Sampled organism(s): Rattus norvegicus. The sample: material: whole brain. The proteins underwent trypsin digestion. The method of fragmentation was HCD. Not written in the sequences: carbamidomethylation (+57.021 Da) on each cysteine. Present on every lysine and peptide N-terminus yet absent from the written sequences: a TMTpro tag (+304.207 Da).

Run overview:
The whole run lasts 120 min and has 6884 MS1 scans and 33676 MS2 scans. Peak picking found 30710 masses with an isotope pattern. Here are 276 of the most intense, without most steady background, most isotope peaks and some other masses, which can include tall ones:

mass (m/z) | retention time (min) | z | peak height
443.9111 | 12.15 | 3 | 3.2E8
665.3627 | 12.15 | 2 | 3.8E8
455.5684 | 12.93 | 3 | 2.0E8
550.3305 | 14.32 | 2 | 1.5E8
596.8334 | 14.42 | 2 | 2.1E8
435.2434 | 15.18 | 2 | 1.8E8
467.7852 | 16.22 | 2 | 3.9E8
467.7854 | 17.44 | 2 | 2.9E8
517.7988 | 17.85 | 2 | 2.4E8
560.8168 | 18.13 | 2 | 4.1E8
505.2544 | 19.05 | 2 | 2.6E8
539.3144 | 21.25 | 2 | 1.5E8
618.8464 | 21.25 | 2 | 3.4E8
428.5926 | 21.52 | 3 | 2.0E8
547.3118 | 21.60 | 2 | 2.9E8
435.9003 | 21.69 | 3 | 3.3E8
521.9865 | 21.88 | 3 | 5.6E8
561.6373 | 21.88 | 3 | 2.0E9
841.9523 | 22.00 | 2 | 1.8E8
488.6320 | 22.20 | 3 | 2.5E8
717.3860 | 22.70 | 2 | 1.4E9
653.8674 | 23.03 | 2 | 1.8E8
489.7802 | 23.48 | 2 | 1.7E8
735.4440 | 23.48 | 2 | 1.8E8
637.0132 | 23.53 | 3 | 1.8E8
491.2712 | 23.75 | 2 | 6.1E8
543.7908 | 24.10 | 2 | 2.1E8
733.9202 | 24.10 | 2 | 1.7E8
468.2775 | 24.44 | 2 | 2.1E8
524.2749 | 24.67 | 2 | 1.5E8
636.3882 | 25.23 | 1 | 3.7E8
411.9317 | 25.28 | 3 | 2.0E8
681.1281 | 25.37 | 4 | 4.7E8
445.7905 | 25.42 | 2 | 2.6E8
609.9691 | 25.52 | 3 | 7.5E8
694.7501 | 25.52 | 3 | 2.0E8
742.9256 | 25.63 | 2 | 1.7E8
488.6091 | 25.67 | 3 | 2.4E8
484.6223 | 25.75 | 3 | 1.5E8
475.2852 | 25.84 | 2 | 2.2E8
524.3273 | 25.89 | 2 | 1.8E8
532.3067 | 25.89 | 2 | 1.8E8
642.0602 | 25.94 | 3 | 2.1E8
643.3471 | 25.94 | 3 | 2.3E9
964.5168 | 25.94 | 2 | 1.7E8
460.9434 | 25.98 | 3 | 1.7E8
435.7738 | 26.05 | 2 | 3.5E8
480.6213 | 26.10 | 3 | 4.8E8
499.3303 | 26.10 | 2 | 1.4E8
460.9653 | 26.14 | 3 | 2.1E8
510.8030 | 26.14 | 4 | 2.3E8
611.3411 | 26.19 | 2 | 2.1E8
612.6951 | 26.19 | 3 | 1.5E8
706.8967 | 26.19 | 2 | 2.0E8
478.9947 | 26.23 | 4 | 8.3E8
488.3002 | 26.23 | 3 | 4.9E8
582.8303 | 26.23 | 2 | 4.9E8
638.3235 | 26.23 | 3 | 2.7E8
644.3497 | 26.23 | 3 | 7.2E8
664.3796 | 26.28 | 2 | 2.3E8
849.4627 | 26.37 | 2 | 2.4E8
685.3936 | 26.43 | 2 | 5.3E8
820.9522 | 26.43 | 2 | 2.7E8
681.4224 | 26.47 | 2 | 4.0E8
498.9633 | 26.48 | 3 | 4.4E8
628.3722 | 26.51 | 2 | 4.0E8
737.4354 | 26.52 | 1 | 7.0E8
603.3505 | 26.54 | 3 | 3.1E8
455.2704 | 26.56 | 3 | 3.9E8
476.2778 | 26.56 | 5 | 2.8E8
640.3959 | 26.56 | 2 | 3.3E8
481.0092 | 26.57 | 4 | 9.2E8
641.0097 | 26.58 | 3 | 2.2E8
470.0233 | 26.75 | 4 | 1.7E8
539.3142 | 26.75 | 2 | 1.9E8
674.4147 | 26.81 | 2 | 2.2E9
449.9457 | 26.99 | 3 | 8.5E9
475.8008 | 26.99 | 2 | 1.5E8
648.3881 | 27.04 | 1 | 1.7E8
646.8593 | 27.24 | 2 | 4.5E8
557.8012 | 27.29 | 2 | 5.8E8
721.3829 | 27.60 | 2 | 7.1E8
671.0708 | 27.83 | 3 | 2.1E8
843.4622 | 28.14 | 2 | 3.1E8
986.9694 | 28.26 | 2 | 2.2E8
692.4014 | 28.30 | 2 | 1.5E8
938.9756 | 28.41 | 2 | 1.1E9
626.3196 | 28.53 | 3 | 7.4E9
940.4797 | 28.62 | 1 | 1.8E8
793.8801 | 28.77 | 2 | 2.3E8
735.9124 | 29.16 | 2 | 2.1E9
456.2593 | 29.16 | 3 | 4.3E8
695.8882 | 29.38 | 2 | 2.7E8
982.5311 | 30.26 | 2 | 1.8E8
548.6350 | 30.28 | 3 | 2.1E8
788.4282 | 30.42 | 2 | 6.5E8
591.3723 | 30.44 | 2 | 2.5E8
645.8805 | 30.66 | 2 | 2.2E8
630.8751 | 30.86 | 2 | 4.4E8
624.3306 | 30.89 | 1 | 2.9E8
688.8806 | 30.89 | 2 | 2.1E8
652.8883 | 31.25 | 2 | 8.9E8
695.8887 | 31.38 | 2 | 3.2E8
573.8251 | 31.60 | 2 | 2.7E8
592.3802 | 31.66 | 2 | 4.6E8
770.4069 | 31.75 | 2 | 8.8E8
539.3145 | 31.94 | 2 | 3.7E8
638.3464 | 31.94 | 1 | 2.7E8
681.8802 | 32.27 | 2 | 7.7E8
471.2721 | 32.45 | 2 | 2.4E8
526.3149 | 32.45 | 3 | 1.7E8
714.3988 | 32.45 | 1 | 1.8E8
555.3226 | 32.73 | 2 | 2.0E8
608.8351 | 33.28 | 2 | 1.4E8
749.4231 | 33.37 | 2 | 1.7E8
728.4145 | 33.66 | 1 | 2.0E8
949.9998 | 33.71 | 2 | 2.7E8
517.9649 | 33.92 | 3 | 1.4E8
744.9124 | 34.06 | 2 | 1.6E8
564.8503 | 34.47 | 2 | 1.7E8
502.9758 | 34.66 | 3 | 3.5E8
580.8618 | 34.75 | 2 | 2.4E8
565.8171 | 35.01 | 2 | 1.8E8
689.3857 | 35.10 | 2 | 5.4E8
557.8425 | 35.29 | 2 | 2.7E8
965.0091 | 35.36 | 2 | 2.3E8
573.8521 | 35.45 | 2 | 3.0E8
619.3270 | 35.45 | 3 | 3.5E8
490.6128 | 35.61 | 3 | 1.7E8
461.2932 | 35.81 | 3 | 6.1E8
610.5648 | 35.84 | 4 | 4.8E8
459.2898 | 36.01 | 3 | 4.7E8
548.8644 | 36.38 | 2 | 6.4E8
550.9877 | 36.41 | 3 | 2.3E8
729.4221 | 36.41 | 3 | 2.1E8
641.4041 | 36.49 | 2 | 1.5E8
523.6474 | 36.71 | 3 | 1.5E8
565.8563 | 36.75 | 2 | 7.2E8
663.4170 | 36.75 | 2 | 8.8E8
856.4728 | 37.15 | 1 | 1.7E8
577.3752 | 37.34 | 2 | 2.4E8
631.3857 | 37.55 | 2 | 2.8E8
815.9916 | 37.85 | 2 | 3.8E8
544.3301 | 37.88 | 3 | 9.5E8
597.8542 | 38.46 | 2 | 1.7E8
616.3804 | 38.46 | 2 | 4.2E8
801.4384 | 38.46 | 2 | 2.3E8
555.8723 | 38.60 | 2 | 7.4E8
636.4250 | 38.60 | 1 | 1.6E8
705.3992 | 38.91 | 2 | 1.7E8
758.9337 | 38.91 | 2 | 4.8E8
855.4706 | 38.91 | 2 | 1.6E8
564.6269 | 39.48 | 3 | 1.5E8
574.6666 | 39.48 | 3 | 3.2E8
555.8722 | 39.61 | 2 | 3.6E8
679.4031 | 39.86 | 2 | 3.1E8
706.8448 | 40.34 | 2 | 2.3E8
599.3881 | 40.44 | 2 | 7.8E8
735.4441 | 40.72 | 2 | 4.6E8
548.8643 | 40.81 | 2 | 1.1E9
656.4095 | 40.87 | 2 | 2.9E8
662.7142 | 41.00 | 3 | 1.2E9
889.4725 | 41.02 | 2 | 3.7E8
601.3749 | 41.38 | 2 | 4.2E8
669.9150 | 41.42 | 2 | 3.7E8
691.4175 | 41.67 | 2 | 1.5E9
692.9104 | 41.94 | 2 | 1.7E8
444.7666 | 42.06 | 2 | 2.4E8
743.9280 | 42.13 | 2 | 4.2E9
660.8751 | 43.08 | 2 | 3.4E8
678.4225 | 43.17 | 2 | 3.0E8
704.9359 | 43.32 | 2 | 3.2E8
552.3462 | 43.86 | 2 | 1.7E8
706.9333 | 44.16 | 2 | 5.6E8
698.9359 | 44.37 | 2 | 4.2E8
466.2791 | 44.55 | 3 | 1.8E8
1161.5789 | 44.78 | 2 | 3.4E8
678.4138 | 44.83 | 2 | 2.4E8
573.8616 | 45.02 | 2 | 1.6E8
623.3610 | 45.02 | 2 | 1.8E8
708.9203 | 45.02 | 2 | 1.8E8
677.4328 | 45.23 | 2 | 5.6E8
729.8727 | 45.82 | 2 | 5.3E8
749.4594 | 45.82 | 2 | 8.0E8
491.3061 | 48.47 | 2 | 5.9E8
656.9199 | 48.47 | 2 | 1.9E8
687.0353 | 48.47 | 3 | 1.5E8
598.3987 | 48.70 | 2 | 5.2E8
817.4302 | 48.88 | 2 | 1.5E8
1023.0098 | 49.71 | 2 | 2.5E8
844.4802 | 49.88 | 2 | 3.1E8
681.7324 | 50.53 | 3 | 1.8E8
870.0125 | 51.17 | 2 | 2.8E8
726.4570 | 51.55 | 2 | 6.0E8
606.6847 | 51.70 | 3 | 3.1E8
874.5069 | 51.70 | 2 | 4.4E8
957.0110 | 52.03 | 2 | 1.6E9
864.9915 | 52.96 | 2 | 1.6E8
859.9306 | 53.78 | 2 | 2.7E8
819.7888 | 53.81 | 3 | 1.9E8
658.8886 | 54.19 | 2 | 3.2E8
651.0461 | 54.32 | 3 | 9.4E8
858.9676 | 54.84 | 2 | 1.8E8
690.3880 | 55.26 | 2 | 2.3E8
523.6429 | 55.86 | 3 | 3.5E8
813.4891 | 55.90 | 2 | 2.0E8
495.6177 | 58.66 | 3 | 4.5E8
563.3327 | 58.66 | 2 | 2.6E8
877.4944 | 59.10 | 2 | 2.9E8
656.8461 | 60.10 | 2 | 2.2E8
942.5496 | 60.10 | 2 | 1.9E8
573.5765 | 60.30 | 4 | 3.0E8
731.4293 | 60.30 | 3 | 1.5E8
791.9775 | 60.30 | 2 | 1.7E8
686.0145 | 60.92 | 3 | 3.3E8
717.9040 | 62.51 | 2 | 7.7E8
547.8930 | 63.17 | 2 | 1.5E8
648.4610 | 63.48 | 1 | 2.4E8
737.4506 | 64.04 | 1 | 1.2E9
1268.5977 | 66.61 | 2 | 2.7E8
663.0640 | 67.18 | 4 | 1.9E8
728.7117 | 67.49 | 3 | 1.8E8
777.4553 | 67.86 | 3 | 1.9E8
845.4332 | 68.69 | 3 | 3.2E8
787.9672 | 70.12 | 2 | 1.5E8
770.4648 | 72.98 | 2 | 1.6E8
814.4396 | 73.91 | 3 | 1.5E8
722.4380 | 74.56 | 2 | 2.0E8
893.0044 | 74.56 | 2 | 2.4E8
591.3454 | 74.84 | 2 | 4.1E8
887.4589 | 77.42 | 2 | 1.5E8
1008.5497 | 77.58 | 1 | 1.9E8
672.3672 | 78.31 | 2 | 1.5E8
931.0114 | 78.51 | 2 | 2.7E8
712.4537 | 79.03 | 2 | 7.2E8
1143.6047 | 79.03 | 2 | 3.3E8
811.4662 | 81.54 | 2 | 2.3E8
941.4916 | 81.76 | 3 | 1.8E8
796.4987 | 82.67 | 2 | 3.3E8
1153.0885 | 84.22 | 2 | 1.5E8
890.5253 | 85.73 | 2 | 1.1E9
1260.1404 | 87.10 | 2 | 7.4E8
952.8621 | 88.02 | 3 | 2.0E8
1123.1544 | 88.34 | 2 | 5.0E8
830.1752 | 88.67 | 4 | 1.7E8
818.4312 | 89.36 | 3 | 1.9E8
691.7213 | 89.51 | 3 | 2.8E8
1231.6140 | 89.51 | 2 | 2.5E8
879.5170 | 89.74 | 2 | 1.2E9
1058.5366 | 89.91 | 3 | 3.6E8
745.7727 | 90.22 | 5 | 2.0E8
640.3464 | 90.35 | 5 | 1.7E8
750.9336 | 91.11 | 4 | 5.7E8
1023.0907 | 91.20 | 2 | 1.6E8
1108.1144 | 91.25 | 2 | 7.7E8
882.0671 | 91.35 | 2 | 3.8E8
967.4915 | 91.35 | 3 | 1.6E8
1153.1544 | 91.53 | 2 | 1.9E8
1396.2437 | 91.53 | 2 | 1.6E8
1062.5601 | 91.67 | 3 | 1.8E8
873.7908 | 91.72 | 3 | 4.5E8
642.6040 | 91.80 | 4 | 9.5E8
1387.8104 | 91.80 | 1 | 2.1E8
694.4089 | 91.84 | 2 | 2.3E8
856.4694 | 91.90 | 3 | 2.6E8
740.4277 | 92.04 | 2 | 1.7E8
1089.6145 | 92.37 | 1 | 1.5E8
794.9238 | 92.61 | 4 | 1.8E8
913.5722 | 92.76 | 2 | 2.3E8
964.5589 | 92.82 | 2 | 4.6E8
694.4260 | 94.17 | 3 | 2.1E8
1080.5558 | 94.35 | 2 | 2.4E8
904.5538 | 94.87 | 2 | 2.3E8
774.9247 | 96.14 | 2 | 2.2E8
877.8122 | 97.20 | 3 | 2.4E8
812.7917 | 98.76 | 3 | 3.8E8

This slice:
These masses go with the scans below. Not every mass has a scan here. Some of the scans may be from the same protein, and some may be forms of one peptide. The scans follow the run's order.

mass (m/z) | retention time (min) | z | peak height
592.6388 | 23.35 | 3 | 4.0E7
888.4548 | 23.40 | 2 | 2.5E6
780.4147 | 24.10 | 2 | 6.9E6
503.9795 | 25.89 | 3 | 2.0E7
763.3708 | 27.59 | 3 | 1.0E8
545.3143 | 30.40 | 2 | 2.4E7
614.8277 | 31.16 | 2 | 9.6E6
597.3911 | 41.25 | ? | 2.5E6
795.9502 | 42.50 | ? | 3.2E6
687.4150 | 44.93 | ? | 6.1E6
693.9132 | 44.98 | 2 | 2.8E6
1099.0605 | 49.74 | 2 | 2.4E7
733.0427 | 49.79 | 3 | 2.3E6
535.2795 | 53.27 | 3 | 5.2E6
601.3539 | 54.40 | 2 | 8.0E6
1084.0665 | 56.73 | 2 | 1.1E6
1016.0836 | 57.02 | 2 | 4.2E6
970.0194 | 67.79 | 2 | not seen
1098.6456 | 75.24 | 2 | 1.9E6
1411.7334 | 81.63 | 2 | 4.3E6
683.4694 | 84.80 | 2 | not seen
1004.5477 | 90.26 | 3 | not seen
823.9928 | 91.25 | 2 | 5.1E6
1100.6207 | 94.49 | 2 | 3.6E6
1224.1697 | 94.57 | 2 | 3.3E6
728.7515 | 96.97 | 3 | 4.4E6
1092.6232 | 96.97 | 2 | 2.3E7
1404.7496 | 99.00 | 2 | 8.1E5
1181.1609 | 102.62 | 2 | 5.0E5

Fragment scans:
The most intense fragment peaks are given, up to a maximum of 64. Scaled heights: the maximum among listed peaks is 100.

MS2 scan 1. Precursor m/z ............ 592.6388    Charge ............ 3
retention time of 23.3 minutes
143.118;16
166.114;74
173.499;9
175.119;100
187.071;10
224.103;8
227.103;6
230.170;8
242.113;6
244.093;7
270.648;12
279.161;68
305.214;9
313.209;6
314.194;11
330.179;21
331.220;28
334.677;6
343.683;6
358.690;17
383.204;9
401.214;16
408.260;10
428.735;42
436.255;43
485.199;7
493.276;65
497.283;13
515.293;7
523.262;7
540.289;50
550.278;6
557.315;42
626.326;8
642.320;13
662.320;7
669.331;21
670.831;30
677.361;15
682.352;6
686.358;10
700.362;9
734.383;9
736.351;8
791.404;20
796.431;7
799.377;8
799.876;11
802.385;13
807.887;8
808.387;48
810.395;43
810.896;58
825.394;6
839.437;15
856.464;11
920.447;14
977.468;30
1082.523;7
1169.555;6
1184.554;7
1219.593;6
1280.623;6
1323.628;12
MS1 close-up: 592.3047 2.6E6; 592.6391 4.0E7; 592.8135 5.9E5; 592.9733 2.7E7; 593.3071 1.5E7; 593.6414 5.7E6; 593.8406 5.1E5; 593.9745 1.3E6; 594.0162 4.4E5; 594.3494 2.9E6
Peaks accounted for: 175.119 y1 +R | 331.220 y2 +R | 166.114 y2²⁺ | 557.315 y4 +PE | 279.161 y4²⁺ | 686.358 y5 +E | 343.683 y5²⁺ | 856.464 y7 +GI | 428.735 y7²⁺ | 550.278 y10²⁺ +GGE | 642.320 y12²⁺ +PS | 670.831 y13²⁺ +G | 436.255 b1 +M | 493.276 b2 +G | 677.361 b4 +PS | 734.383 b5 +G | 791.404 b6 +G | 920.447 b7 +E | 977.468 b8 +G | 1219.593 b10 +IE | 313.209 y2-H2O | 314.194 y2-NH3 | 540.289 y4-NH3 | 270.648 y4-NH3²⁺ | 669.331 y5-NH3 | 334.677 y5-H2O²⁺ | 839.437 y7-NH3 | 1082.523 y10-NH3 | 1169.555 y11-NH3 | 1323.628 y13-NH3 | 662.320 y13-NH3²⁺ | 408.260 a1 | 187.071 GE internal | 224.103 GPS-H2O internal | 227.103 EP internal | 242.113 GPS internal | 244.093 GGE internal | 383.204 PER internal | 485.199 PSGGEG internal | 305.214 intact tag
Interpretation: MGPSGGEGIEPERR (99%)

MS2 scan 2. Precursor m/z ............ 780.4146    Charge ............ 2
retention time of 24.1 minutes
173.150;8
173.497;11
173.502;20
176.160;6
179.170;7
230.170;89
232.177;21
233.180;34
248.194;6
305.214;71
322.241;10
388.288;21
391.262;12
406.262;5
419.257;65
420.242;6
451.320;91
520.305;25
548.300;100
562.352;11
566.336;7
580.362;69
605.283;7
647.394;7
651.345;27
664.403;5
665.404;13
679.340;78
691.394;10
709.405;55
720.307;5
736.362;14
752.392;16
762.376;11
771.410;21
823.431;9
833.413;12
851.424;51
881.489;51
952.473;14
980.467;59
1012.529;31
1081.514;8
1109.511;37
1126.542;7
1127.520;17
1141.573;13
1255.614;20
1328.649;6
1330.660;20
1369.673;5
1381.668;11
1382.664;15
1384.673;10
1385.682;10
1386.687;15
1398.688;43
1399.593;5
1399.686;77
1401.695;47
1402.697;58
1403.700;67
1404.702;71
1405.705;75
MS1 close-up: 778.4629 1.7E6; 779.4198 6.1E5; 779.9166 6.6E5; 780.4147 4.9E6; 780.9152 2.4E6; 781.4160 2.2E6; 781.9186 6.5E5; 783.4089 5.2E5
Peaks accounted for: 451.320 y1 +K | 580.362 y2 +E | 709.405 y3 +E | 881.489 y5 +TA | 1012.529 y6 +M | 1141.573 y7 +E | 419.257 b1 +N | 548.300 b2 +E | 679.340 b3 +M | 851.424 b5 +TA | 980.467 b6 +E | 1109.511 b7 +E | 562.352 y2-H2O | 691.394 y3-H2O | 762.376 b4-H2O | 833.413 b5-H2O | 391.262 a1 | 520.305 a2 | 651.345 a3 | 823.431 a5 | 952.473 a6 | 1081.514 a7 | 771.410 parent-H2O²⁺ | 305.214 intact tag
Interpretation: NEMTAEEK (99%)

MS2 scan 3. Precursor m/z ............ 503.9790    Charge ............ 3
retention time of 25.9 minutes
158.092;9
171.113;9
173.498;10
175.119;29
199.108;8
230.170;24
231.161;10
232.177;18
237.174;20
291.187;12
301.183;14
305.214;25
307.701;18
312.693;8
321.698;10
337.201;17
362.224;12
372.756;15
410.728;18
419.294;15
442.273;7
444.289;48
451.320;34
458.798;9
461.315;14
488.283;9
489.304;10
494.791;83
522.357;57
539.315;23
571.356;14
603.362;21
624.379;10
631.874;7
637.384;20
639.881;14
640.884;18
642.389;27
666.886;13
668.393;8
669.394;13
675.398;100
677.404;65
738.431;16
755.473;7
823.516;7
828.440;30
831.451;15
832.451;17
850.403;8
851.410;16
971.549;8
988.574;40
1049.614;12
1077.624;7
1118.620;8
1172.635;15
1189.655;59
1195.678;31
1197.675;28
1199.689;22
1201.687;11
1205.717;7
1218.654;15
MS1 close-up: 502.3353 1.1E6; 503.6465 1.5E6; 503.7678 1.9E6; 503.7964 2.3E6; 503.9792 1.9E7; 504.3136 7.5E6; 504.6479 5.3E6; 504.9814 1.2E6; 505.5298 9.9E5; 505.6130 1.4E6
Peaks accounted for: 451.320 y1 +K | 522.357 y2 +A | 637.384 y3 +D | 738.431 y4 +T | 1049.614 y7 +PTL | 461.315 b1 +R | 231.161 b1²⁺ | 988.574 b6 | 494.791 b6²⁺ | 642.389 b3-NH3 | 321.698 b3-NH3²⁺ | 755.473 b4-NH3 | 971.549 b6-NH3 | 305.214 intact tag
Interpretation: RPTLTDAK (98%)

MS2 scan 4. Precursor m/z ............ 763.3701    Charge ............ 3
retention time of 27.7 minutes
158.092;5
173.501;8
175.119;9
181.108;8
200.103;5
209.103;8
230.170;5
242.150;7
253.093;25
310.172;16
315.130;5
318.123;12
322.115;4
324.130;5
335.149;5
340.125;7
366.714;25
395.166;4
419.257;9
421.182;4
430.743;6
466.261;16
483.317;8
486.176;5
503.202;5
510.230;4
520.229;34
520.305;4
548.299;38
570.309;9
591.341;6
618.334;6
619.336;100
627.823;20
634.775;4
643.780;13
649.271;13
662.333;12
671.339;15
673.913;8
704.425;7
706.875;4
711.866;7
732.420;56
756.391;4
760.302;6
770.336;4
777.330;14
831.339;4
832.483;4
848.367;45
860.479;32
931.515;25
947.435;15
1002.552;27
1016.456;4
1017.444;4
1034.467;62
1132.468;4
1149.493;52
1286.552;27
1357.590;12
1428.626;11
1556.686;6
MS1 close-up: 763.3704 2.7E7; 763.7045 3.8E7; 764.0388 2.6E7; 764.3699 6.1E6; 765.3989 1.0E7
Peaks accounted for: 175.119 y1 +R | 335.149 y2 +C | 520.229 y4 +GQ | 649.271 y5 +E | 777.330 y6 +Q | 848.367 y7 +A | 947.435 y8 +V | 1034.467 y9 +S | 1149.493 y10 +D | 1286.552 y11 +H | 643.780 y11²⁺ | 1357.590 y12 +A | 1428.626 y13 +A | 1556.686 y14 +Q | 419.257 b1 +N | 548.299 b2 +E | 619.336 b3 +A | 732.420 b4 +I | 860.479 b5 +Q | 931.515 b6 +A | 1002.552 b7 +A | 570.309 b8²⁺ +H | 627.823 b9²⁺ +D | 671.339 b10²⁺ +S | 756.391 b12²⁺ +VA | 158.092 y1-NH3 | 318.123 y2-NH3 | 503.202 y4-NH3 | 760.302 y6-NH3 | 831.339 y7-NH3 | 1016.456 y9-H2O | 1017.444 y9-NH3 | 1132.468 y10-NH3 | 634.775 y11-H2O²⁺ | 770.336 y14-NH3²⁺ | 662.333 b10-H2O²⁺ | 711.866 b11-H2O²⁺ | 520.305 a2 | 591.341 a3 | 704.425 a4 | 832.483 a5 | 181.108 AH-CO internal | 200.103 QA internal | 209.103 AH internal | 242.150 IQ internal | 253.093 HD internal | 315.130 QEG internal | 322.115 HDS-H2O internal | 324.130 AHD internal | 340.125 HDS internal | 395.166 AAHD internal
Interpretation: NEAIQAAHDSVAQEGQCR (99%)

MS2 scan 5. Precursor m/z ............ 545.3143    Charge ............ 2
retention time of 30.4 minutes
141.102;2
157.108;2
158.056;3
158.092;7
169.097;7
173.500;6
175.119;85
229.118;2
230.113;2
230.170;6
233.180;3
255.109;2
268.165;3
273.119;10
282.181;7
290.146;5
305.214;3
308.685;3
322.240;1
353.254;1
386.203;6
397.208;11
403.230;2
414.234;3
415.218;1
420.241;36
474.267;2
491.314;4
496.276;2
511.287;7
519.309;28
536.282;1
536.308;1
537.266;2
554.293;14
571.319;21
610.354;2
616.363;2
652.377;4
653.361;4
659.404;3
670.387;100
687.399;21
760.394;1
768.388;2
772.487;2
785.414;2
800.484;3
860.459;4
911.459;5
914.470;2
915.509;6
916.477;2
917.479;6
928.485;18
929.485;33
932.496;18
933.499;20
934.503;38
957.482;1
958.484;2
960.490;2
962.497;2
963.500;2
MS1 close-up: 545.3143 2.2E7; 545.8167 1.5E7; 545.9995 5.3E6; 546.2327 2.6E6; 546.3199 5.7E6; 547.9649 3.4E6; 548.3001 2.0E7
Peaks accounted for: 175.119 y1 +R | 290.146 y2 +D | 403.230 y3 +L | 474.267 y4 +A | 571.319 y5 +P | 670.387 y6 +V | 420.241 b1 +D | 519.309 b2 +V | 616.363 b3 +P | 687.399 b4 +A | 800.484 b5 +L | 915.509 b6 +D | 157.108 y1-H2O | 158.092 y1-NH3 | 273.119 y2-NH3 | 386.203 y3-NH3 | 554.293 y5-NH3 | 652.377 y6-H2O | 653.361 y6-NH3 | 491.314 a2 | 659.404 a4 | 772.487 a5 | 536.308 parent-H2O²⁺ | 141.102 PA-CO internal | 169.097 PA internal | 229.118 LD internal | 268.165 VPA internal | 282.181 PAL internal | 397.208 PALD internal | 305.214 intact tag
Interpretation: DVPALDR (99%)

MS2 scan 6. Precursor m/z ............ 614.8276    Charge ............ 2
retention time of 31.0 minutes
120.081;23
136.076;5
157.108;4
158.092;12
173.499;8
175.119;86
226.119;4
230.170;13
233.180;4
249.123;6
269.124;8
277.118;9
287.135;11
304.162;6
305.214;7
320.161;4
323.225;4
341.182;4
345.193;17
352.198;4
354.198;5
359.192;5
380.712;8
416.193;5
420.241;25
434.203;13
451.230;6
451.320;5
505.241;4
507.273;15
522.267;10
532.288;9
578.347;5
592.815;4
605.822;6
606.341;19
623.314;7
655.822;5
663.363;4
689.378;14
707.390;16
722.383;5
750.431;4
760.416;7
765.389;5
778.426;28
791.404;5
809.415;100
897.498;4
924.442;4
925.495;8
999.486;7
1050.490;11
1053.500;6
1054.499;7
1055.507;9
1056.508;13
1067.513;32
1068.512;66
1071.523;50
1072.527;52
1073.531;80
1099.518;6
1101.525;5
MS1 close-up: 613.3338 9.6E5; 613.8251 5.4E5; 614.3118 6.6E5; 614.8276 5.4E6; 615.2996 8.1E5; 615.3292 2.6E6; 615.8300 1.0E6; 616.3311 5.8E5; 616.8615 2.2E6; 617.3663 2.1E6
Peaks accounted for: 175.119 y1 +R | 304.162 y2 +E | 451.230 y3 +F | 522.267 y4 +A | 623.314 y5 +T | 722.383 y6 +V | 809.415 y7 +S | 420.241 b1 +D | 507.273 b2 +S | 606.341 b3 +V | 707.390 b4 +T | 778.426 b5 +A | 925.495 b6 +F | 157.108 y1-H2O | 158.092 y1-NH3 | 287.135 y2-NH3 | 434.203 y3-NH3 | 505.241 y4-NH3 | 791.404 y7-H2O | 689.378 b4-H2O | 760.416 b5-H2O | 578.347 a3 | 750.431 a5 | 897.498 a6 | 605.822 parent-H2O²⁺ | 249.123 FE-CO internal | 277.118 FE internal | 320.161 TAF internal | 359.192 SVTA internal | 120.081 immonium F | 305.214 intact tag
Interpretation: DSVTAFER (99%)

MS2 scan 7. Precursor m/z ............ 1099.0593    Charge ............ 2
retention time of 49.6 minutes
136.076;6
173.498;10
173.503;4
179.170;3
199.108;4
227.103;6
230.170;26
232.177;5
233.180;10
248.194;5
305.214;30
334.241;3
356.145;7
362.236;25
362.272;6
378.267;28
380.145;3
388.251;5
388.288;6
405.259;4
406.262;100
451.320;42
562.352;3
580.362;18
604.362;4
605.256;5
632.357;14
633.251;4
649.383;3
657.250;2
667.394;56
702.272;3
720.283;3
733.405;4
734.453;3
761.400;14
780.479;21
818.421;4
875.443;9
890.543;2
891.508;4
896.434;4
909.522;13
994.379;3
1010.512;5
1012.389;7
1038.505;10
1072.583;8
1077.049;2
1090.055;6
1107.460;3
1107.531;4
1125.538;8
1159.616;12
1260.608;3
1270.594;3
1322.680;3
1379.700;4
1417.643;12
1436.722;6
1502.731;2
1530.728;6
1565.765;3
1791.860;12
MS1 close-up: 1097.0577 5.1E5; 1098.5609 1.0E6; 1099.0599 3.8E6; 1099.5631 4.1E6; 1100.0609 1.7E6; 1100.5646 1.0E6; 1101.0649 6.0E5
Peaks accounted for: 451.320 y1 +K | 580.362 y2 +E | 667.394 y3 +S | 780.479 y4 +I | 909.522 y5 +E | 1072.583 y6 +Y | 1159.616 y7 +S | 1322.680 y8 +Y | 1379.700 y9 +G | 1436.722 y10 +G | 1565.765 y11 +E | 1791.860 y13 +PE | 896.434 y13²⁺ | 406.262 b1 +T | 632.357 b3 +PE | 761.400 b4 +E | 818.421 b5 +G | 875.443 b6 +G | 1038.505 b7 +Y | 1125.538 b8 +S | 1417.643 b10 +YE | 1530.728 b11 +I | 562.352 y2-H2O | 649.383 y3-H2O | 891.508 y5-H2O | 1107.531 b8-H2O | 1270.594 b9-H2O | 378.267 a1 | 604.362 a3 | 733.405 a4 | 1010.512 a7 | 1502.731 a11 | 1090.055 parent-H2O²⁺ | 199.108 PE-CO internal | 227.103 PE internal | 356.145 PEE internal | 380.145 SYE internal | 633.251 PEEGGY internal | 136.076 immonium Y | 305.214 intact tag
Interpretation: TPEEGGYSYEISEK (99%)

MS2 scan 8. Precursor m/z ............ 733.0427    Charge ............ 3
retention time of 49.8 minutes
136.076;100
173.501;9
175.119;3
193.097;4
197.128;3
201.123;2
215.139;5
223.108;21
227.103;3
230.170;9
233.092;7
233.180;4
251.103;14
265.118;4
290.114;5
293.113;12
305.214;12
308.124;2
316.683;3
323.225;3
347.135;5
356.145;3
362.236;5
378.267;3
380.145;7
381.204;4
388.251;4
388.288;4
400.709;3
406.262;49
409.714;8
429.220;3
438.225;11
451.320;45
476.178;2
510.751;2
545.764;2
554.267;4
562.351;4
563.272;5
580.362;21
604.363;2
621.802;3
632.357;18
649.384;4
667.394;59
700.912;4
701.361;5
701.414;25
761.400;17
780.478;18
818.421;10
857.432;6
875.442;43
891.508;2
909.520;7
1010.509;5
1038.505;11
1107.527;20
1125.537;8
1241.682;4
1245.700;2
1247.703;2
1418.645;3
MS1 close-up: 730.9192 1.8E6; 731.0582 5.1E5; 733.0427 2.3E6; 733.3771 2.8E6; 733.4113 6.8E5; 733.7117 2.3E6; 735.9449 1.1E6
Same neutral mass as scan 7, at another charge and at about the same time. The peaks in common include that scan's b6, b7, b8, y1, y2, y3, y4 and y5.
Peaks accounted for: 451.320 y1 +K | 580.362 y2 +E | 667.394 y3 +S | 780.478 y4 +I | 909.520 y5 +E | 406.262 b1 +T | 632.357 b3 +PE | 761.400 b4 +E | 818.421 b5 +G | 875.442 b6 +G | 1038.505 b7 +Y | 1125.537 b8 +S | 562.351 y2-H2O | 649.384 y3-H2O | 891.508 y5-H2O | 857.432 b6-H2O | 1107.527 b8-H2O | 378.267 a1 | 604.363 a3 | 1010.509 a7 | 201.123 IS internal | 223.108 YS-CO internal | 227.103 PE internal | 233.092 YS-H2O internal | 251.103 YS internal | 265.118 YE-CO internal | 290.114 GYS-H2O internal | 293.113 YE internal | 308.124 GYS internal | 356.145 PEE internal | 380.145 SYE internal | 136.076 immonium Y | 305.214 intact tag
Interpretation: TPEEGGYSYEISEK (99%)

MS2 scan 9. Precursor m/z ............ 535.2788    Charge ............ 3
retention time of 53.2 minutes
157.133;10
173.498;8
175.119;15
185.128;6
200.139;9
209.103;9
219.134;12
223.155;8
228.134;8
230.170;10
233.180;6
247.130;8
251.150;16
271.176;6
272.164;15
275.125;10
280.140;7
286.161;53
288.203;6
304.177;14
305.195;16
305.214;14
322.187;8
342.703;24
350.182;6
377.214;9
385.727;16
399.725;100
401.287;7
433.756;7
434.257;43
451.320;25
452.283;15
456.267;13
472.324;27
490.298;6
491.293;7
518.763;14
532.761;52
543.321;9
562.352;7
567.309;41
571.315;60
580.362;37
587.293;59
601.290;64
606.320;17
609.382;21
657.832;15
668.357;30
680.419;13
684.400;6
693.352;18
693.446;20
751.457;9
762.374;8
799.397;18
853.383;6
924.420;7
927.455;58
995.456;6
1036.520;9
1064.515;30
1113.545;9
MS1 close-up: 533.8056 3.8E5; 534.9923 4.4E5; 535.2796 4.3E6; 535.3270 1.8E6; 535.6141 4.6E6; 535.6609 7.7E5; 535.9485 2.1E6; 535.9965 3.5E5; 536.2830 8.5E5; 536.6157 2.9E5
Peaks accounted for: 175.119 y1 +R | 288.203 y2 +L | 401.287 y3 +I | 472.324 y4 +A | 609.382 y5 +H | 305.195 y5²⁺ | 680.419 y6 +A | 751.457 y7 +A | 1113.545 y10 +DSC | 491.293 b1 +W | 606.320 b2 +D | 693.352 b3 +S | 853.383 b4 +C | 924.420 b5 +A | 995.456 b6 +A | 271.176 y2-NH3 | 305.214 intact tag
Interpretation: WDSCAAHAILR (90%)

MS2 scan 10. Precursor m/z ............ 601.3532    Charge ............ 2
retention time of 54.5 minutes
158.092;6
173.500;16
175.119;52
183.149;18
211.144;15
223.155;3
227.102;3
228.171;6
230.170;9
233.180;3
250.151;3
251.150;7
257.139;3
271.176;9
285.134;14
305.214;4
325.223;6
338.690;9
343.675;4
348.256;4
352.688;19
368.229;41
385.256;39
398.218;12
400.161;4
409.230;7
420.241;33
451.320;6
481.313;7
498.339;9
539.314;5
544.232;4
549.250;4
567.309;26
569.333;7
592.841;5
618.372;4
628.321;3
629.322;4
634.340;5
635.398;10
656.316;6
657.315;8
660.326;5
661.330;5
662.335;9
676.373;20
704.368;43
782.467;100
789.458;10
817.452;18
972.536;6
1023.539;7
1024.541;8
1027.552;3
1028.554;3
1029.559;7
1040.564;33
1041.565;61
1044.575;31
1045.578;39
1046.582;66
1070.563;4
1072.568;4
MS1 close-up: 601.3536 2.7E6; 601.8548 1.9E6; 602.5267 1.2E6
Peaks accounted for: 175.119 y1 +R | 385.256 y3 +PL | 498.339 y4 +L | 635.398 y5 +H | 782.467 y6 +F | 420.241 b1 +D | 567.309 b2 +F | 704.368 b3 +H | 817.452 b4 +L | 409.230 b4²⁺ | 158.092 y1-NH3 | 271.176 y2-NH3 | 368.229 y3-NH3 | 481.313 y4-NH3 | 618.372 y5-NH3 | 539.314 a2 | 676.373 a3 | 789.458 a4 | 592.841 parent-NH3²⁺ | 183.149 LP-CO internal | 211.144 LP internal | 223.155 HL-CO internal | 251.150 HL internal | 257.139 FH-CO internal | 285.134 FH internal | 398.218 FHL internal | 305.214 intact tag
Interpretation: DFHLPLR (95%)

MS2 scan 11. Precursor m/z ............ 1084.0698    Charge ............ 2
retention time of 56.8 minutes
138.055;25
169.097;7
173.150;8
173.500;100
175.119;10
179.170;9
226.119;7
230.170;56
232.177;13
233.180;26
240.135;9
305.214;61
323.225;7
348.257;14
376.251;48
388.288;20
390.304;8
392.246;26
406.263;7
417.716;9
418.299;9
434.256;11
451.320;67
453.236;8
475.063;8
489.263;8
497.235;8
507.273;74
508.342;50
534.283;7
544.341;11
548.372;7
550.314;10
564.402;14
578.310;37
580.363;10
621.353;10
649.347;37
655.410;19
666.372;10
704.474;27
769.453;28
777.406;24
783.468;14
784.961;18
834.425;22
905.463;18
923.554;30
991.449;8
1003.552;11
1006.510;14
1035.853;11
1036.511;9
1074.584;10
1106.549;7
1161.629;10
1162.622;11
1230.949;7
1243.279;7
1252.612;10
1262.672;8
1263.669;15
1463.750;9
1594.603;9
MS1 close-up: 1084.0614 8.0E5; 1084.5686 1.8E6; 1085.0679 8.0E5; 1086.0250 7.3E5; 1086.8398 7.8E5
Peaks accounted for: 451.320 y1 +K | 508.342 y2 +G | 655.410 y3 +F | 769.453 y4 +N | 1003.552 y6 +SF | 1074.584 y7 +A | 1161.629 y8 +S | 1262.672 y9 +T | 392.246 b1 +S | 507.273 b2 +D | 578.310 b3 +A | 649.347 b4 +A | 777.406 b5 +Q | 834.425 b6 +G | 905.463 b7 +A | 1006.510 b8 +T | 489.263 b2-H2O | 550.314 a3 | 621.353 a4 | 305.214 intact tag
Interpretation: SDAAQGATSASFNFGK (99%)

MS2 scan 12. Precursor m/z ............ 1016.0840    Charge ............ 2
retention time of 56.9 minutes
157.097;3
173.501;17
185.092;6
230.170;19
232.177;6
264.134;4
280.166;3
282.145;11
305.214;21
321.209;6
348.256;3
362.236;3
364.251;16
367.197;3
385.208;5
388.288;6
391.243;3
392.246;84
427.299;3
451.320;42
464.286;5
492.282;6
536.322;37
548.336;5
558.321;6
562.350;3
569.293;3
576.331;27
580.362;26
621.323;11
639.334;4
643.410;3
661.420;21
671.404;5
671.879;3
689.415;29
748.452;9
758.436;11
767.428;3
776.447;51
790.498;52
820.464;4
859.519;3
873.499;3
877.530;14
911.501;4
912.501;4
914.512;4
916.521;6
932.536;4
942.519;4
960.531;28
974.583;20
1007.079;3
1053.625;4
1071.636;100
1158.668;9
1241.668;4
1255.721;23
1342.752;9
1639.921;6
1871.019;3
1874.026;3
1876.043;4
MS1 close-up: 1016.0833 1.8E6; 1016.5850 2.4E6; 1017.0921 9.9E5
Peaks accounted for: 451.320 y1 +K | 580.362 y2 +E | 790.498 y4 +PI | 877.530 y5 +S | 974.583 y6 +P | 1071.636 y7 +P | 536.322 y7²⁺ | 1158.668 y8 +S | 1255.721 y9 +P | 1342.752 y10 +S | 671.879 y10²⁺ | 1639.921 y13 +PSL | 820.464 y13²⁺ | 392.246 b1 +S | 576.331 b3 +PS | 689.415 b4 +L | 776.447 b5 +S | 873.499 b6 +P | 960.531 b7 +S | 1241.668 b10 +PPS | 562.350 y2-H2O | 859.519 y5-H2O | 1053.625 y7-H2O | 558.321 b3-H2O | 671.404 b4-H2O | 758.436 b5-H2O | 942.519 b7-H2O | 364.251 a1 | 548.336 a3 | 661.420 a4 | 748.452 a5 | 932.536 a7 | 1007.079 parent-H2O²⁺ | 157.097 PS-CO internal | 185.092 PS internal | 264.134 PSP-H2O internal | 282.145 PSP internal | 385.208 PSLS internal | 492.282 PPSPI internal | 569.293 PSLSPS internal | 621.323 PPSPIE internal | 305.214 intact tag
Interpretation: SPSLSPSPPSPIEK (99%)

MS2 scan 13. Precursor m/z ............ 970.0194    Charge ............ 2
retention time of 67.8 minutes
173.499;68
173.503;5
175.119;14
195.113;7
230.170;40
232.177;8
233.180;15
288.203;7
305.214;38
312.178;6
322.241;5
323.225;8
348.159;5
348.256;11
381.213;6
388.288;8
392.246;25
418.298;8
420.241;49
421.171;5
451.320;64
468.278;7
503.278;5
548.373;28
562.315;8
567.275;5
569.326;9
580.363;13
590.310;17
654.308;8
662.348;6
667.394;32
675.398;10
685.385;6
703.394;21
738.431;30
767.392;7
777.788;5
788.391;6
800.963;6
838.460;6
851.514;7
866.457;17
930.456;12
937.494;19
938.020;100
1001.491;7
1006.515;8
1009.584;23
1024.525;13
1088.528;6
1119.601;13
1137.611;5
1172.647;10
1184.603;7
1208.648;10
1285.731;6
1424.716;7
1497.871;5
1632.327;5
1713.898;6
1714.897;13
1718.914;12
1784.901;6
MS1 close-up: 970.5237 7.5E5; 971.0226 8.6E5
Peaks accounted for: 451.320 y1 +K | 580.363 y2 +E | 667.394 y3 +S | 738.431 y4 +A | 851.514 y5 +L | 1009.584 y7 +AS | 1172.647 y8 +Y | 1285.731 y9 +L | 420.241 b1 +D | 567.275 b2 +M(ox) | 654.308 b3 +S | 767.392 b4 +L | 930.456 b5 +Y | 1001.491 b6 +A | 1088.528 b7 +S | 503.278 b2-CH4SO | 590.310 b3-CH4SO | 703.394 b4-CH4SO | 866.457 b5-CH4SO | 937.494 b6-CH4SO | 1024.525 b7-CH4SO | 1137.611 b8-CH4SO | 1208.648 b9-CH4SO | 1424.716 b11-CH4SO | 392.246 a1 | 938.020 parent-CH4SO²⁺ | 348.159 M(ox)SL internal | 305.214 intact tag
Interpretation: DM(ox)SLYASLASEK (99%)

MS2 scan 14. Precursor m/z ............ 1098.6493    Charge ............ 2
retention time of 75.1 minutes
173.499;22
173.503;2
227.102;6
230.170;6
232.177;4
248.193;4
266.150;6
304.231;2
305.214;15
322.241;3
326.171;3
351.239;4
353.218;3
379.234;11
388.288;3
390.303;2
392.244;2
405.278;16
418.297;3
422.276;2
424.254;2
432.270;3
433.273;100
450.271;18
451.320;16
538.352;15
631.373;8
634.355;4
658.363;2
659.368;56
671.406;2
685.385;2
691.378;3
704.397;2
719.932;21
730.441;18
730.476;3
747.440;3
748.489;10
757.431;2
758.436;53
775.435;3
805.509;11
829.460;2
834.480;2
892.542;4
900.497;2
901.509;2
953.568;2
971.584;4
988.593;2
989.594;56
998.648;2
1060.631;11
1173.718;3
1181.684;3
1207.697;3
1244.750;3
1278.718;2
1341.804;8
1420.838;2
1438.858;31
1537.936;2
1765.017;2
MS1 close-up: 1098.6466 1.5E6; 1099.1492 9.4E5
Peaks accounted for: 451.320 y1 +K | 538.352 y2 +S | 748.489 y4 +PL | 805.509 y5 +G | 892.542 y6 +S | 989.594 y7 +P | 1060.631 y8 +A | 1173.718 y9 +L | 1244.750 y10 +A | 1341.804 y11 +P | 671.406 y11²⁺ | 1438.858 y12 +P | 719.932 y12²⁺ | 1537.936 y13 +V | 433.273 b1 +Q | 659.368 b3 +PE | 758.436 b4 +V | 1207.697 b9 | 730.476 y4-H2O | 971.584 y7-H2O | 1420.838 y12-H2O | 405.278 a1 | 631.373 a3 | 730.441 a4 | 227.102 PE internal | 266.150 PPA internal | 326.171 PEV internal | 353.218 PALA internal | 379.234 PPAL internal | 450.271 PPALA internal | 305.214 intact tag
Interpretation: QPEVPPALAPSGPLSK (99%)

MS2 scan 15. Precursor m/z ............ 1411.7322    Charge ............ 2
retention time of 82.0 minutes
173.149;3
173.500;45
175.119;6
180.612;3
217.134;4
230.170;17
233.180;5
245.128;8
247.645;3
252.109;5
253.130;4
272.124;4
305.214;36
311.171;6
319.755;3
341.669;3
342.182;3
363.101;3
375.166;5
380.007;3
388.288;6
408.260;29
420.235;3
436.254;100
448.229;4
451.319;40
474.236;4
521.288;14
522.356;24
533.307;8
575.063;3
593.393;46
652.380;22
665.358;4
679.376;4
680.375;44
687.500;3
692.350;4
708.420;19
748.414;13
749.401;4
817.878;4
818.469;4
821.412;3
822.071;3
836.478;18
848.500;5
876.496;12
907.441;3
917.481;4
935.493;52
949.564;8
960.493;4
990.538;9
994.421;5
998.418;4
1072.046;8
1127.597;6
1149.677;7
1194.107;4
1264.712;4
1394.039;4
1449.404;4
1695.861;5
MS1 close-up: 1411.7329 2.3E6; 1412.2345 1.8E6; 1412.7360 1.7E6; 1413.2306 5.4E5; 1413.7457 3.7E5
Peaks accounted for: 451.319 y1 +K | 522.356 y2 +A | 593.393 y3 +A | 708.420 y4 +D | 836.478 y5 +Q | 949.564 y6 +L | 1149.677 y8 +SL | 1264.712 y9 +D | 1695.861 y14 | 1072.046 y18²⁺ | 1194.107 y20²⁺ +PF | 436.254 b1 +M | 533.307 b2 +P | 680.375 b3 +F | 876.496 b5 +PV | 990.538 b6 +N | 1127.597 b7 +H | 818.469 y5-H2O | 408.260 a1 | 652.380 a3 | 848.500 a5 | 217.134 PF-CO internal | 245.128 PF internal | 252.109 NH internal | 311.171 PVN internal | 342.182 PFP internal | 448.229 PVNH internal | 692.350 PFPVNH internal | 305.214 intact tag
Interpretation: MPFPVNHGASSEDSLLQDAAK (99%)

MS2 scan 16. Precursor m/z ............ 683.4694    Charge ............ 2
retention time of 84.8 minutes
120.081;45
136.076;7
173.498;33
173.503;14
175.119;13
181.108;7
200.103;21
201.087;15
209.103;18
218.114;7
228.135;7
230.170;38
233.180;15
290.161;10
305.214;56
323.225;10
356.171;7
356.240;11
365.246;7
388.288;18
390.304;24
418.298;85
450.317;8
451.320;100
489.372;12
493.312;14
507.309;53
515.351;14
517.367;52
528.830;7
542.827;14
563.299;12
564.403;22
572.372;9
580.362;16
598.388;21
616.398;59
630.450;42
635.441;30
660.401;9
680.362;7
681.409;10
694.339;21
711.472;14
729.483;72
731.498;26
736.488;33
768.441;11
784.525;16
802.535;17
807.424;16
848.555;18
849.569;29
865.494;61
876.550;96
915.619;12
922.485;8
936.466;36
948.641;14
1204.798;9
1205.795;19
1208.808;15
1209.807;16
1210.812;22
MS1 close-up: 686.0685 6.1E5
Peaks accounted for: 451.320 y1 +K | 564.403 y2 +L | 635.441 y3 +A | 736.488 y4 +T | 849.569 y5 +I | 948.641 y6 +V | 418.298 b1 +L | 517.367 b2 +V | 630.450 b3 +I | 731.498 b4 +T | 802.535 b5 +A | 915.619 b6 +L | 784.525 b5-H2O | 390.304 a1 | 489.372 a2 | 305.214 intact tag
Interpretation: LVITALK (99%)

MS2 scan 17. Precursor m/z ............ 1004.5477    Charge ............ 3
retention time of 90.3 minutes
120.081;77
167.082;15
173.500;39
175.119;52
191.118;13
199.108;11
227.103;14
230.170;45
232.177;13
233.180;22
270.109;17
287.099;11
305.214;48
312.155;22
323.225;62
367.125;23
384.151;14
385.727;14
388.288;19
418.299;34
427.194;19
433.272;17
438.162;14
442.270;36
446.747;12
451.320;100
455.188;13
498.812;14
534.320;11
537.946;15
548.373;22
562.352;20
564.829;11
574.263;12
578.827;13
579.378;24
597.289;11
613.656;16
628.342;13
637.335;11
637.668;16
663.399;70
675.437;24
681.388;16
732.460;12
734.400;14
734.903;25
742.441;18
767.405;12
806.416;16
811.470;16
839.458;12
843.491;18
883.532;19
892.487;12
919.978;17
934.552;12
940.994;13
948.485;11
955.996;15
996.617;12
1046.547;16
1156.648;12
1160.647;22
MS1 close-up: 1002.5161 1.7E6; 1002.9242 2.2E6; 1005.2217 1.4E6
Peaks accounted for: 451.320 y1 +K | 663.399 y3 +PD | 934.552 y6 +GTL | 1160.647 y8 +PE | 418.299 b1 +L | 385.727 b4²⁺ +HTN | 883.532 b5 +L | 442.270 b5²⁺ | 996.617 b6 +L | 498.812 b6²⁺ | 1156.648 b7 +C | 578.827 b7²⁺ | 734.400 b10²⁺ +PVD | 312.155 PVD internal | 597.289 PVDVAD internal | 305.214 intact tag
Interpretation: LHTNLLCPVDVADVPEGTLPDK (90%)

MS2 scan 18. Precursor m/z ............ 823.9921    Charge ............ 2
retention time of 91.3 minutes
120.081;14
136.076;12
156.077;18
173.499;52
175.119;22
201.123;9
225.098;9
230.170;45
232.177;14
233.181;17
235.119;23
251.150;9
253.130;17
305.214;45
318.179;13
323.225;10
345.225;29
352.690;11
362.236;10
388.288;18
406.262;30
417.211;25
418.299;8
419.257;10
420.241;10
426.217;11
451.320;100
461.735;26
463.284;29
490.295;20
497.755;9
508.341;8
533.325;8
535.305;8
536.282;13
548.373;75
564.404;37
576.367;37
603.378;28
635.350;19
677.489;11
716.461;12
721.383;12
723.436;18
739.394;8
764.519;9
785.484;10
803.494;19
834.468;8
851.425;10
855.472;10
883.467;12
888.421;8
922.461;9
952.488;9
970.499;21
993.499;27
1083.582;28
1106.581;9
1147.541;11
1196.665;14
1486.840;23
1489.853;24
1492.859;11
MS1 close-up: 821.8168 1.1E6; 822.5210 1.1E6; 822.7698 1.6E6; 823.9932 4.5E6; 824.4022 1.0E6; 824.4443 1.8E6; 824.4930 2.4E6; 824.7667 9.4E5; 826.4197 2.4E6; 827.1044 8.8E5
Peaks accounted for: 451.320 y1 +K | 564.404 y2 +I | 677.489 y3 +L | 764.519 y4 +S | 406.262 b1 +T | 463.284 b2 +G | 576.367 b3 +L | 723.436 b4 +F | 883.467 b5 +C | 970.499 b6 +S | 1083.582 b7 +L | 1196.665 b8 +I | 952.488 b6-H2O | 548.373 a3 | 855.472 a5 | 318.179 GLF internal | 120.081 immonium F | 305.214 intact tag
Interpretation: TGLFCSLIK (99%)

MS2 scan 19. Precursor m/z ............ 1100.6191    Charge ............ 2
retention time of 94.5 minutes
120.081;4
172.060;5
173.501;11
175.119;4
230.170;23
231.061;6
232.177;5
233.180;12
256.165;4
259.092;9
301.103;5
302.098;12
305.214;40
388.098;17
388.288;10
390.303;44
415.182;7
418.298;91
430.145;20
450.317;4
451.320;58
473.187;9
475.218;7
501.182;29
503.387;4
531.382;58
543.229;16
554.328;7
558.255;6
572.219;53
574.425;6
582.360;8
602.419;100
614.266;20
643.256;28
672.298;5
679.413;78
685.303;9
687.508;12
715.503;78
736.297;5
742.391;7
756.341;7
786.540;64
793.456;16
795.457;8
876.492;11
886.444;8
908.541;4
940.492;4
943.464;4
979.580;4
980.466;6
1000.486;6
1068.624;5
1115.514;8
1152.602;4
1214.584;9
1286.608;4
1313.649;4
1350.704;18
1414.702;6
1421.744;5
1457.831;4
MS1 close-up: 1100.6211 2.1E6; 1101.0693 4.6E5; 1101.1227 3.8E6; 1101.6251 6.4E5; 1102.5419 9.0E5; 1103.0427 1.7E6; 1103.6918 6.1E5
Peaks accounted for: 451.320 y1 +K | 582.360 y2 +M | 679.413 y3 +P | 793.456 y4 +N | 940.492 y5 +M(ox) | 1414.702 y9 | 418.298 b1 +I | 531.382 b2 +L | 602.419 b3 +A | 715.503 b4 +L | 786.540 b5 +A | 876.492 y5-CH4SO | 1152.602 y7-CH4SO | 1350.704 y9-CH4SO | 1421.744 y10-CH4SO | 1457.831 b11-CH4SO | 390.303 a1 | 503.387 a2 | 574.425 a3 | 687.508 a4 | 1068.624 parent-CH4SO²⁺ | 256.165 ALA internal | 475.218 PTFE internal | 736.297 PTFEM(ox)N internal | 120.081 immonium F | 305.214 intact tag
Interpretation: ILALAPTFEM(ox)NPMK (99%)

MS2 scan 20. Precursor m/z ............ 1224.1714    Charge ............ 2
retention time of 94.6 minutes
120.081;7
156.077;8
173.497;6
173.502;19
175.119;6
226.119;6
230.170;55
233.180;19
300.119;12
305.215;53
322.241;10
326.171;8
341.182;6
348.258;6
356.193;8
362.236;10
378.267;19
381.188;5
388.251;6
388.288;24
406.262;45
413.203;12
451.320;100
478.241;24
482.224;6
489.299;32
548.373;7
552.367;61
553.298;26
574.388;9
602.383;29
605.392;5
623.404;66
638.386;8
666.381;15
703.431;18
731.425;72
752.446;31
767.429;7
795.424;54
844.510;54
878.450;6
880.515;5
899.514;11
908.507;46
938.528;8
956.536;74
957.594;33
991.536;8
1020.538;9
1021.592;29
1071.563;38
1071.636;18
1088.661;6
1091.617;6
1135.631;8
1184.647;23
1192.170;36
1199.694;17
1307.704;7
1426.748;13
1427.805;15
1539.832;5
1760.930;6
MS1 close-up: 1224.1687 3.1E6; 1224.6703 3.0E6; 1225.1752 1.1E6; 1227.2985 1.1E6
Peaks accounted for: 451.320 y1 +K | 552.367 y2 +T | 623.404 y3 +A | 752.446 y4 +E | 899.514 y5 +F | 956.536 y6 +G | 1071.563 y7 +D | 1184.647 y8 +L | 1426.748 y10 +NQ | 1539.832 y11 +L | 406.262 b1 +T | 553.298 b2 +M(ox) | 666.381 b3 +L | 795.424 b4 +E | 908.507 b5 +L | 1021.592 b6 +L | 1135.631 b7 +N | 605.392 y3-H2O | 938.528 y6-H2O | 489.299 b2-CH4SO | 602.383 b3-CH4SO | 731.425 b4-CH4SO | 844.510 b5-CH4SO | 957.594 b6-CH4SO | 1071.636 b7-CH4SO | 1199.694 b8-CH4SO | 1427.805 b10-CH4SO | 1760.930 b13-CH4SO | 378.267 a1 | 638.386 a3 | 767.429 a4 | 880.515 a5 | 1192.170 parent-CH4SO²⁺ | 356.193 LNQ internal | 120.081 immonium F | 305.215 intact tag
Interpretation: TM(ox)LELLNQLDGFEATK (99%)

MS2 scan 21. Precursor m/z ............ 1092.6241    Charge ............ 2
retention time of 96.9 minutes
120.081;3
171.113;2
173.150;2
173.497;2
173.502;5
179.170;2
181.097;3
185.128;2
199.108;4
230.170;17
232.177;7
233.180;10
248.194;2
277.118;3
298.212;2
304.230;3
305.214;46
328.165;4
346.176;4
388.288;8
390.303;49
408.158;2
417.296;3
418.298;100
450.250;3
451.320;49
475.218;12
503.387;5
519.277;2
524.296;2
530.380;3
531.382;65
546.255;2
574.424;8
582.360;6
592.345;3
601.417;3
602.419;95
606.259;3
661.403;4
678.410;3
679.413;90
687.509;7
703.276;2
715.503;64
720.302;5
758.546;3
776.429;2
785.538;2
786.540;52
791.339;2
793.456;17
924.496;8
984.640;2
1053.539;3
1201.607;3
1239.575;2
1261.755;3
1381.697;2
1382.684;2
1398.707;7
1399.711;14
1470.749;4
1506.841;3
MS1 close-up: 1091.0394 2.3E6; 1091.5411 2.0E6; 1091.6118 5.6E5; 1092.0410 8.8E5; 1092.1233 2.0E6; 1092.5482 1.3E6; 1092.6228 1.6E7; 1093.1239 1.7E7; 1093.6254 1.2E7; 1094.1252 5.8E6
Relative to scan 19, the neutral mass is about 15.99 Da lighter. The peaks in common include scan 19's b2, b3, b4, b5, y1, y2, y3 and y4. Shifted by that mass: scan 19's y5 to 924.496, y9 to 1398.707.
Peaks accounted for: 451.320 y1 +K | 582.360 y2 +M | 679.413 y3 +P | 793.456 y4 +N | 924.496 y5 +M | 1053.539 y6 +E | 1398.707 y9 +PTF | 418.298 b1 +I | 531.382 b2 +L | 602.419 b3 +A | 715.503 b4 +L | 786.540 b5 +A | 984.640 b7 +PT | 661.403 y3-H2O | 776.429 y4-NH3 | 390.303 a1 | 503.387 a2 | 574.424 a3 | 687.509 a4 | 758.546 a5 | 171.113 PT-CO internal | 181.097 PT-H2O internal | 185.128 LA internal | 199.108 PT internal | 277.118 FE internal | 298.212 LAL internal | 328.165 PTF-H2O internal | 346.176 PTF internal | 408.158 FEM internal | 475.218 PTFE internal | 606.259 PTFEM internal | 720.302 PTFEMN internal | 120.081 immonium F | 305.214 intact tag
Interpretation: ILALAPTFEMNPMK (99%)

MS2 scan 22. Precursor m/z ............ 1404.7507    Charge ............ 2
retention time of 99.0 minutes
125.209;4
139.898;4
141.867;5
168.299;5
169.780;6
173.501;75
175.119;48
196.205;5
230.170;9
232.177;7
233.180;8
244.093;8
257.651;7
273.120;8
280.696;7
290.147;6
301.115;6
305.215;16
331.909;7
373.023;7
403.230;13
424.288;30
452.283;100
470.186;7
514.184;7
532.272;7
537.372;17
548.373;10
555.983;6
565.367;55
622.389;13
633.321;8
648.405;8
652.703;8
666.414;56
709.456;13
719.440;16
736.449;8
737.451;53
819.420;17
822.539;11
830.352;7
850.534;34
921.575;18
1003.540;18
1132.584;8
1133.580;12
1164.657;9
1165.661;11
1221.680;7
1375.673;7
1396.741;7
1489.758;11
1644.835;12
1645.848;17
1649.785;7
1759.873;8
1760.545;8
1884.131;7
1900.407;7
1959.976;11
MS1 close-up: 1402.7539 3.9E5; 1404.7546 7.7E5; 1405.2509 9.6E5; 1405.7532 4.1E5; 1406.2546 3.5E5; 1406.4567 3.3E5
Peaks accounted for: 175.119 y1 +R | 290.147 y2 +D | 403.230 y3 +L | 532.272 y4 +E | 633.321 y5 +T | 819.420 y7 +SV | 1003.540 y9 +AL | 1132.584 y10 +E | 1375.673 y12 +NE | 1644.835 y15 +GVI | 1759.873 y16 +D | 452.283 b1 +F | 565.367 b2 +L | 666.414 b3 +T | 737.451 b4 +A | 850.534 b5 +L | 921.575 b6 +A | 1164.657 b8 +QD | 1221.680 b9 +G | 273.120 y2-NH3 | 648.405 b3-H2O | 719.440 b4-H2O | 424.288 a1 | 537.372 a2 | 709.456 a4 | 822.539 a5 | 244.093 QD internal | 301.115 QDG internal | 305.215 intact tag | 1165.661 b8 M+1 | 1645.848 y15 M+1
Interpretation: FLTALAQDGVINEEALSVTELDR (99%)

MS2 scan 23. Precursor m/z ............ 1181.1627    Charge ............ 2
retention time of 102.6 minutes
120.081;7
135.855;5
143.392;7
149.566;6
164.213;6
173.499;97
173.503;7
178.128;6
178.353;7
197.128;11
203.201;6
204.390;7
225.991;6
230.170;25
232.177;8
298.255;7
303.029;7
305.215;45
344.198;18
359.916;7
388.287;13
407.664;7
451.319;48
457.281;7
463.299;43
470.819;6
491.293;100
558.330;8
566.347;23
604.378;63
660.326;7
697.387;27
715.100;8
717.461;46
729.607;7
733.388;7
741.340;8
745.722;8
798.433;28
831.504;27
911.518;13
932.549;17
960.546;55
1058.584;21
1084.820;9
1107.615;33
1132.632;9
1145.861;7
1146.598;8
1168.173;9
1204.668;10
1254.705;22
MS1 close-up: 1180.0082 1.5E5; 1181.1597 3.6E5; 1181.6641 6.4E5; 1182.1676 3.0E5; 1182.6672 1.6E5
Peaks accounted for: 451.319 y1 +K | 566.347 y2 +D | 697.387 y3 +M | 798.433 y4 +T | 911.518 y5 +I | 1058.584 y6 +F | 1254.705 y8 +PV | 491.293 b1 +W | 604.378 b2 +L | 717.461 b3 +L | 831.504 b4 +N | 960.546 b5 +E | 1107.615 b6 +F | 1204.668 b7 +P | 463.299 a1 | 932.549 a5 | 197.128 PV internal | 344.198 FPV internal | 457.281 PVFI internal | 558.330 PVFIT internal | 120.081 immonium F | 305.215 intact tag
Interpretation: WLLNEFPVFITMDK (99%)

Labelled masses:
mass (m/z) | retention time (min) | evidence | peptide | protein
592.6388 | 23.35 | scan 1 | MGPSGGEGIEPERR | Lasp1
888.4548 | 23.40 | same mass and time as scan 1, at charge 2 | MGPSGGEGIEPERR | Lasp1
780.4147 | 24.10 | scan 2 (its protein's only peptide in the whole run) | NEMTAEEK | Supt16h (rests on one peptide)
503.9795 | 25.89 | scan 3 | RPTLTDAK | Dgkb
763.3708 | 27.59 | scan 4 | NEAIQAAHDSVAQEGQCR | Uchl1
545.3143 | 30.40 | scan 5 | DVPALDR | Vps52
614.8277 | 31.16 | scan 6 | DSVTAFER | Map9
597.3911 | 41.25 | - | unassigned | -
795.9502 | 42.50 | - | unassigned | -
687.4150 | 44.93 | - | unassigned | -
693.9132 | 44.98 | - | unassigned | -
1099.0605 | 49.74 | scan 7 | TPEEGGYSYEISEK | Map1b
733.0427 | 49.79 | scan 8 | TPEEGGYSYEISEK | Map1b
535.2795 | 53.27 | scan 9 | WDSCAAHAILR | Inpp1
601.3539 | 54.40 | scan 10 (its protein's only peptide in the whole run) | DFHLPLR | Cpm (rests on one peptide)
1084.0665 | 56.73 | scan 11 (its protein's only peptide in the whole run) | SDAAQGATSASFNFGK | Nup50 (rests on one peptide)
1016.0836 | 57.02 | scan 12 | SPSLSPSPPSPIEK | Map1b
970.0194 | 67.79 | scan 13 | DM(ox)SLYASLASEK | Map1b
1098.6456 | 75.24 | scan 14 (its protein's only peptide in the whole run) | QPEVPPALAPSGPLSK | P33monox (rests on one peptide)
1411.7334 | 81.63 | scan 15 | MPFPVNHGASSEDSLLQDAAK | Uchl1
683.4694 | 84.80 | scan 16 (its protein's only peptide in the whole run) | LVITALK | Zer1 (rests on one peptide)
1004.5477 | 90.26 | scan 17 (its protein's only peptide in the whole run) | LHTNLLCPVDVADVPEGTLPDK | Ids (rests on one peptide)
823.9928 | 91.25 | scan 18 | TGLFCSLIK | Dgkb
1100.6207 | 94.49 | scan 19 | ILALAPTFEM(ox)NPMK | Cntn1
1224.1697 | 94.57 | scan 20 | TM(ox)LELLNQLDGFEATK | Psmc5
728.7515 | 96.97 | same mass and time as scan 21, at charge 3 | ILALAPTFEMNPMK | Cntn1
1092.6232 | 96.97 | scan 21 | ILALAPTFEMNPMK | Cntn1
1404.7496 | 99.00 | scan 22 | FLTALAQDGVINEEALSVTELDR | Pdcd6ip
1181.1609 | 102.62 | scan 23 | WLLNEFPVFITMDK | Cntn1

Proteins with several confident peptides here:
- Scans 3 and 18: 2 peptides of Diacylglycerol kinase beta (Dgkb, P49621). These scans cover residues 691-698 and 785-793 of its 801 residues.
- Scans 4 and 15: 2 peptides of Ubiquitin carboxyl-terminal hydrolase isozyme L1 (Uchl1, Q00981). These scans cover residues 136-153 and 179-199 of its 223 residues.
- Scans 7, 8, 12 and 13: 3 peptides of Microtubule-associated protein 1B (Map1b, P15205). These scans cover residues 1248-1261, 1751-1762 and 1942-1955 of its 2461 residues.
- Scans 19, 21 and 23: 2 peptides of Contactin-1 (Cntn1, Q63198). These scans cover residues 172-185 and 408-421 of its 1021 residues.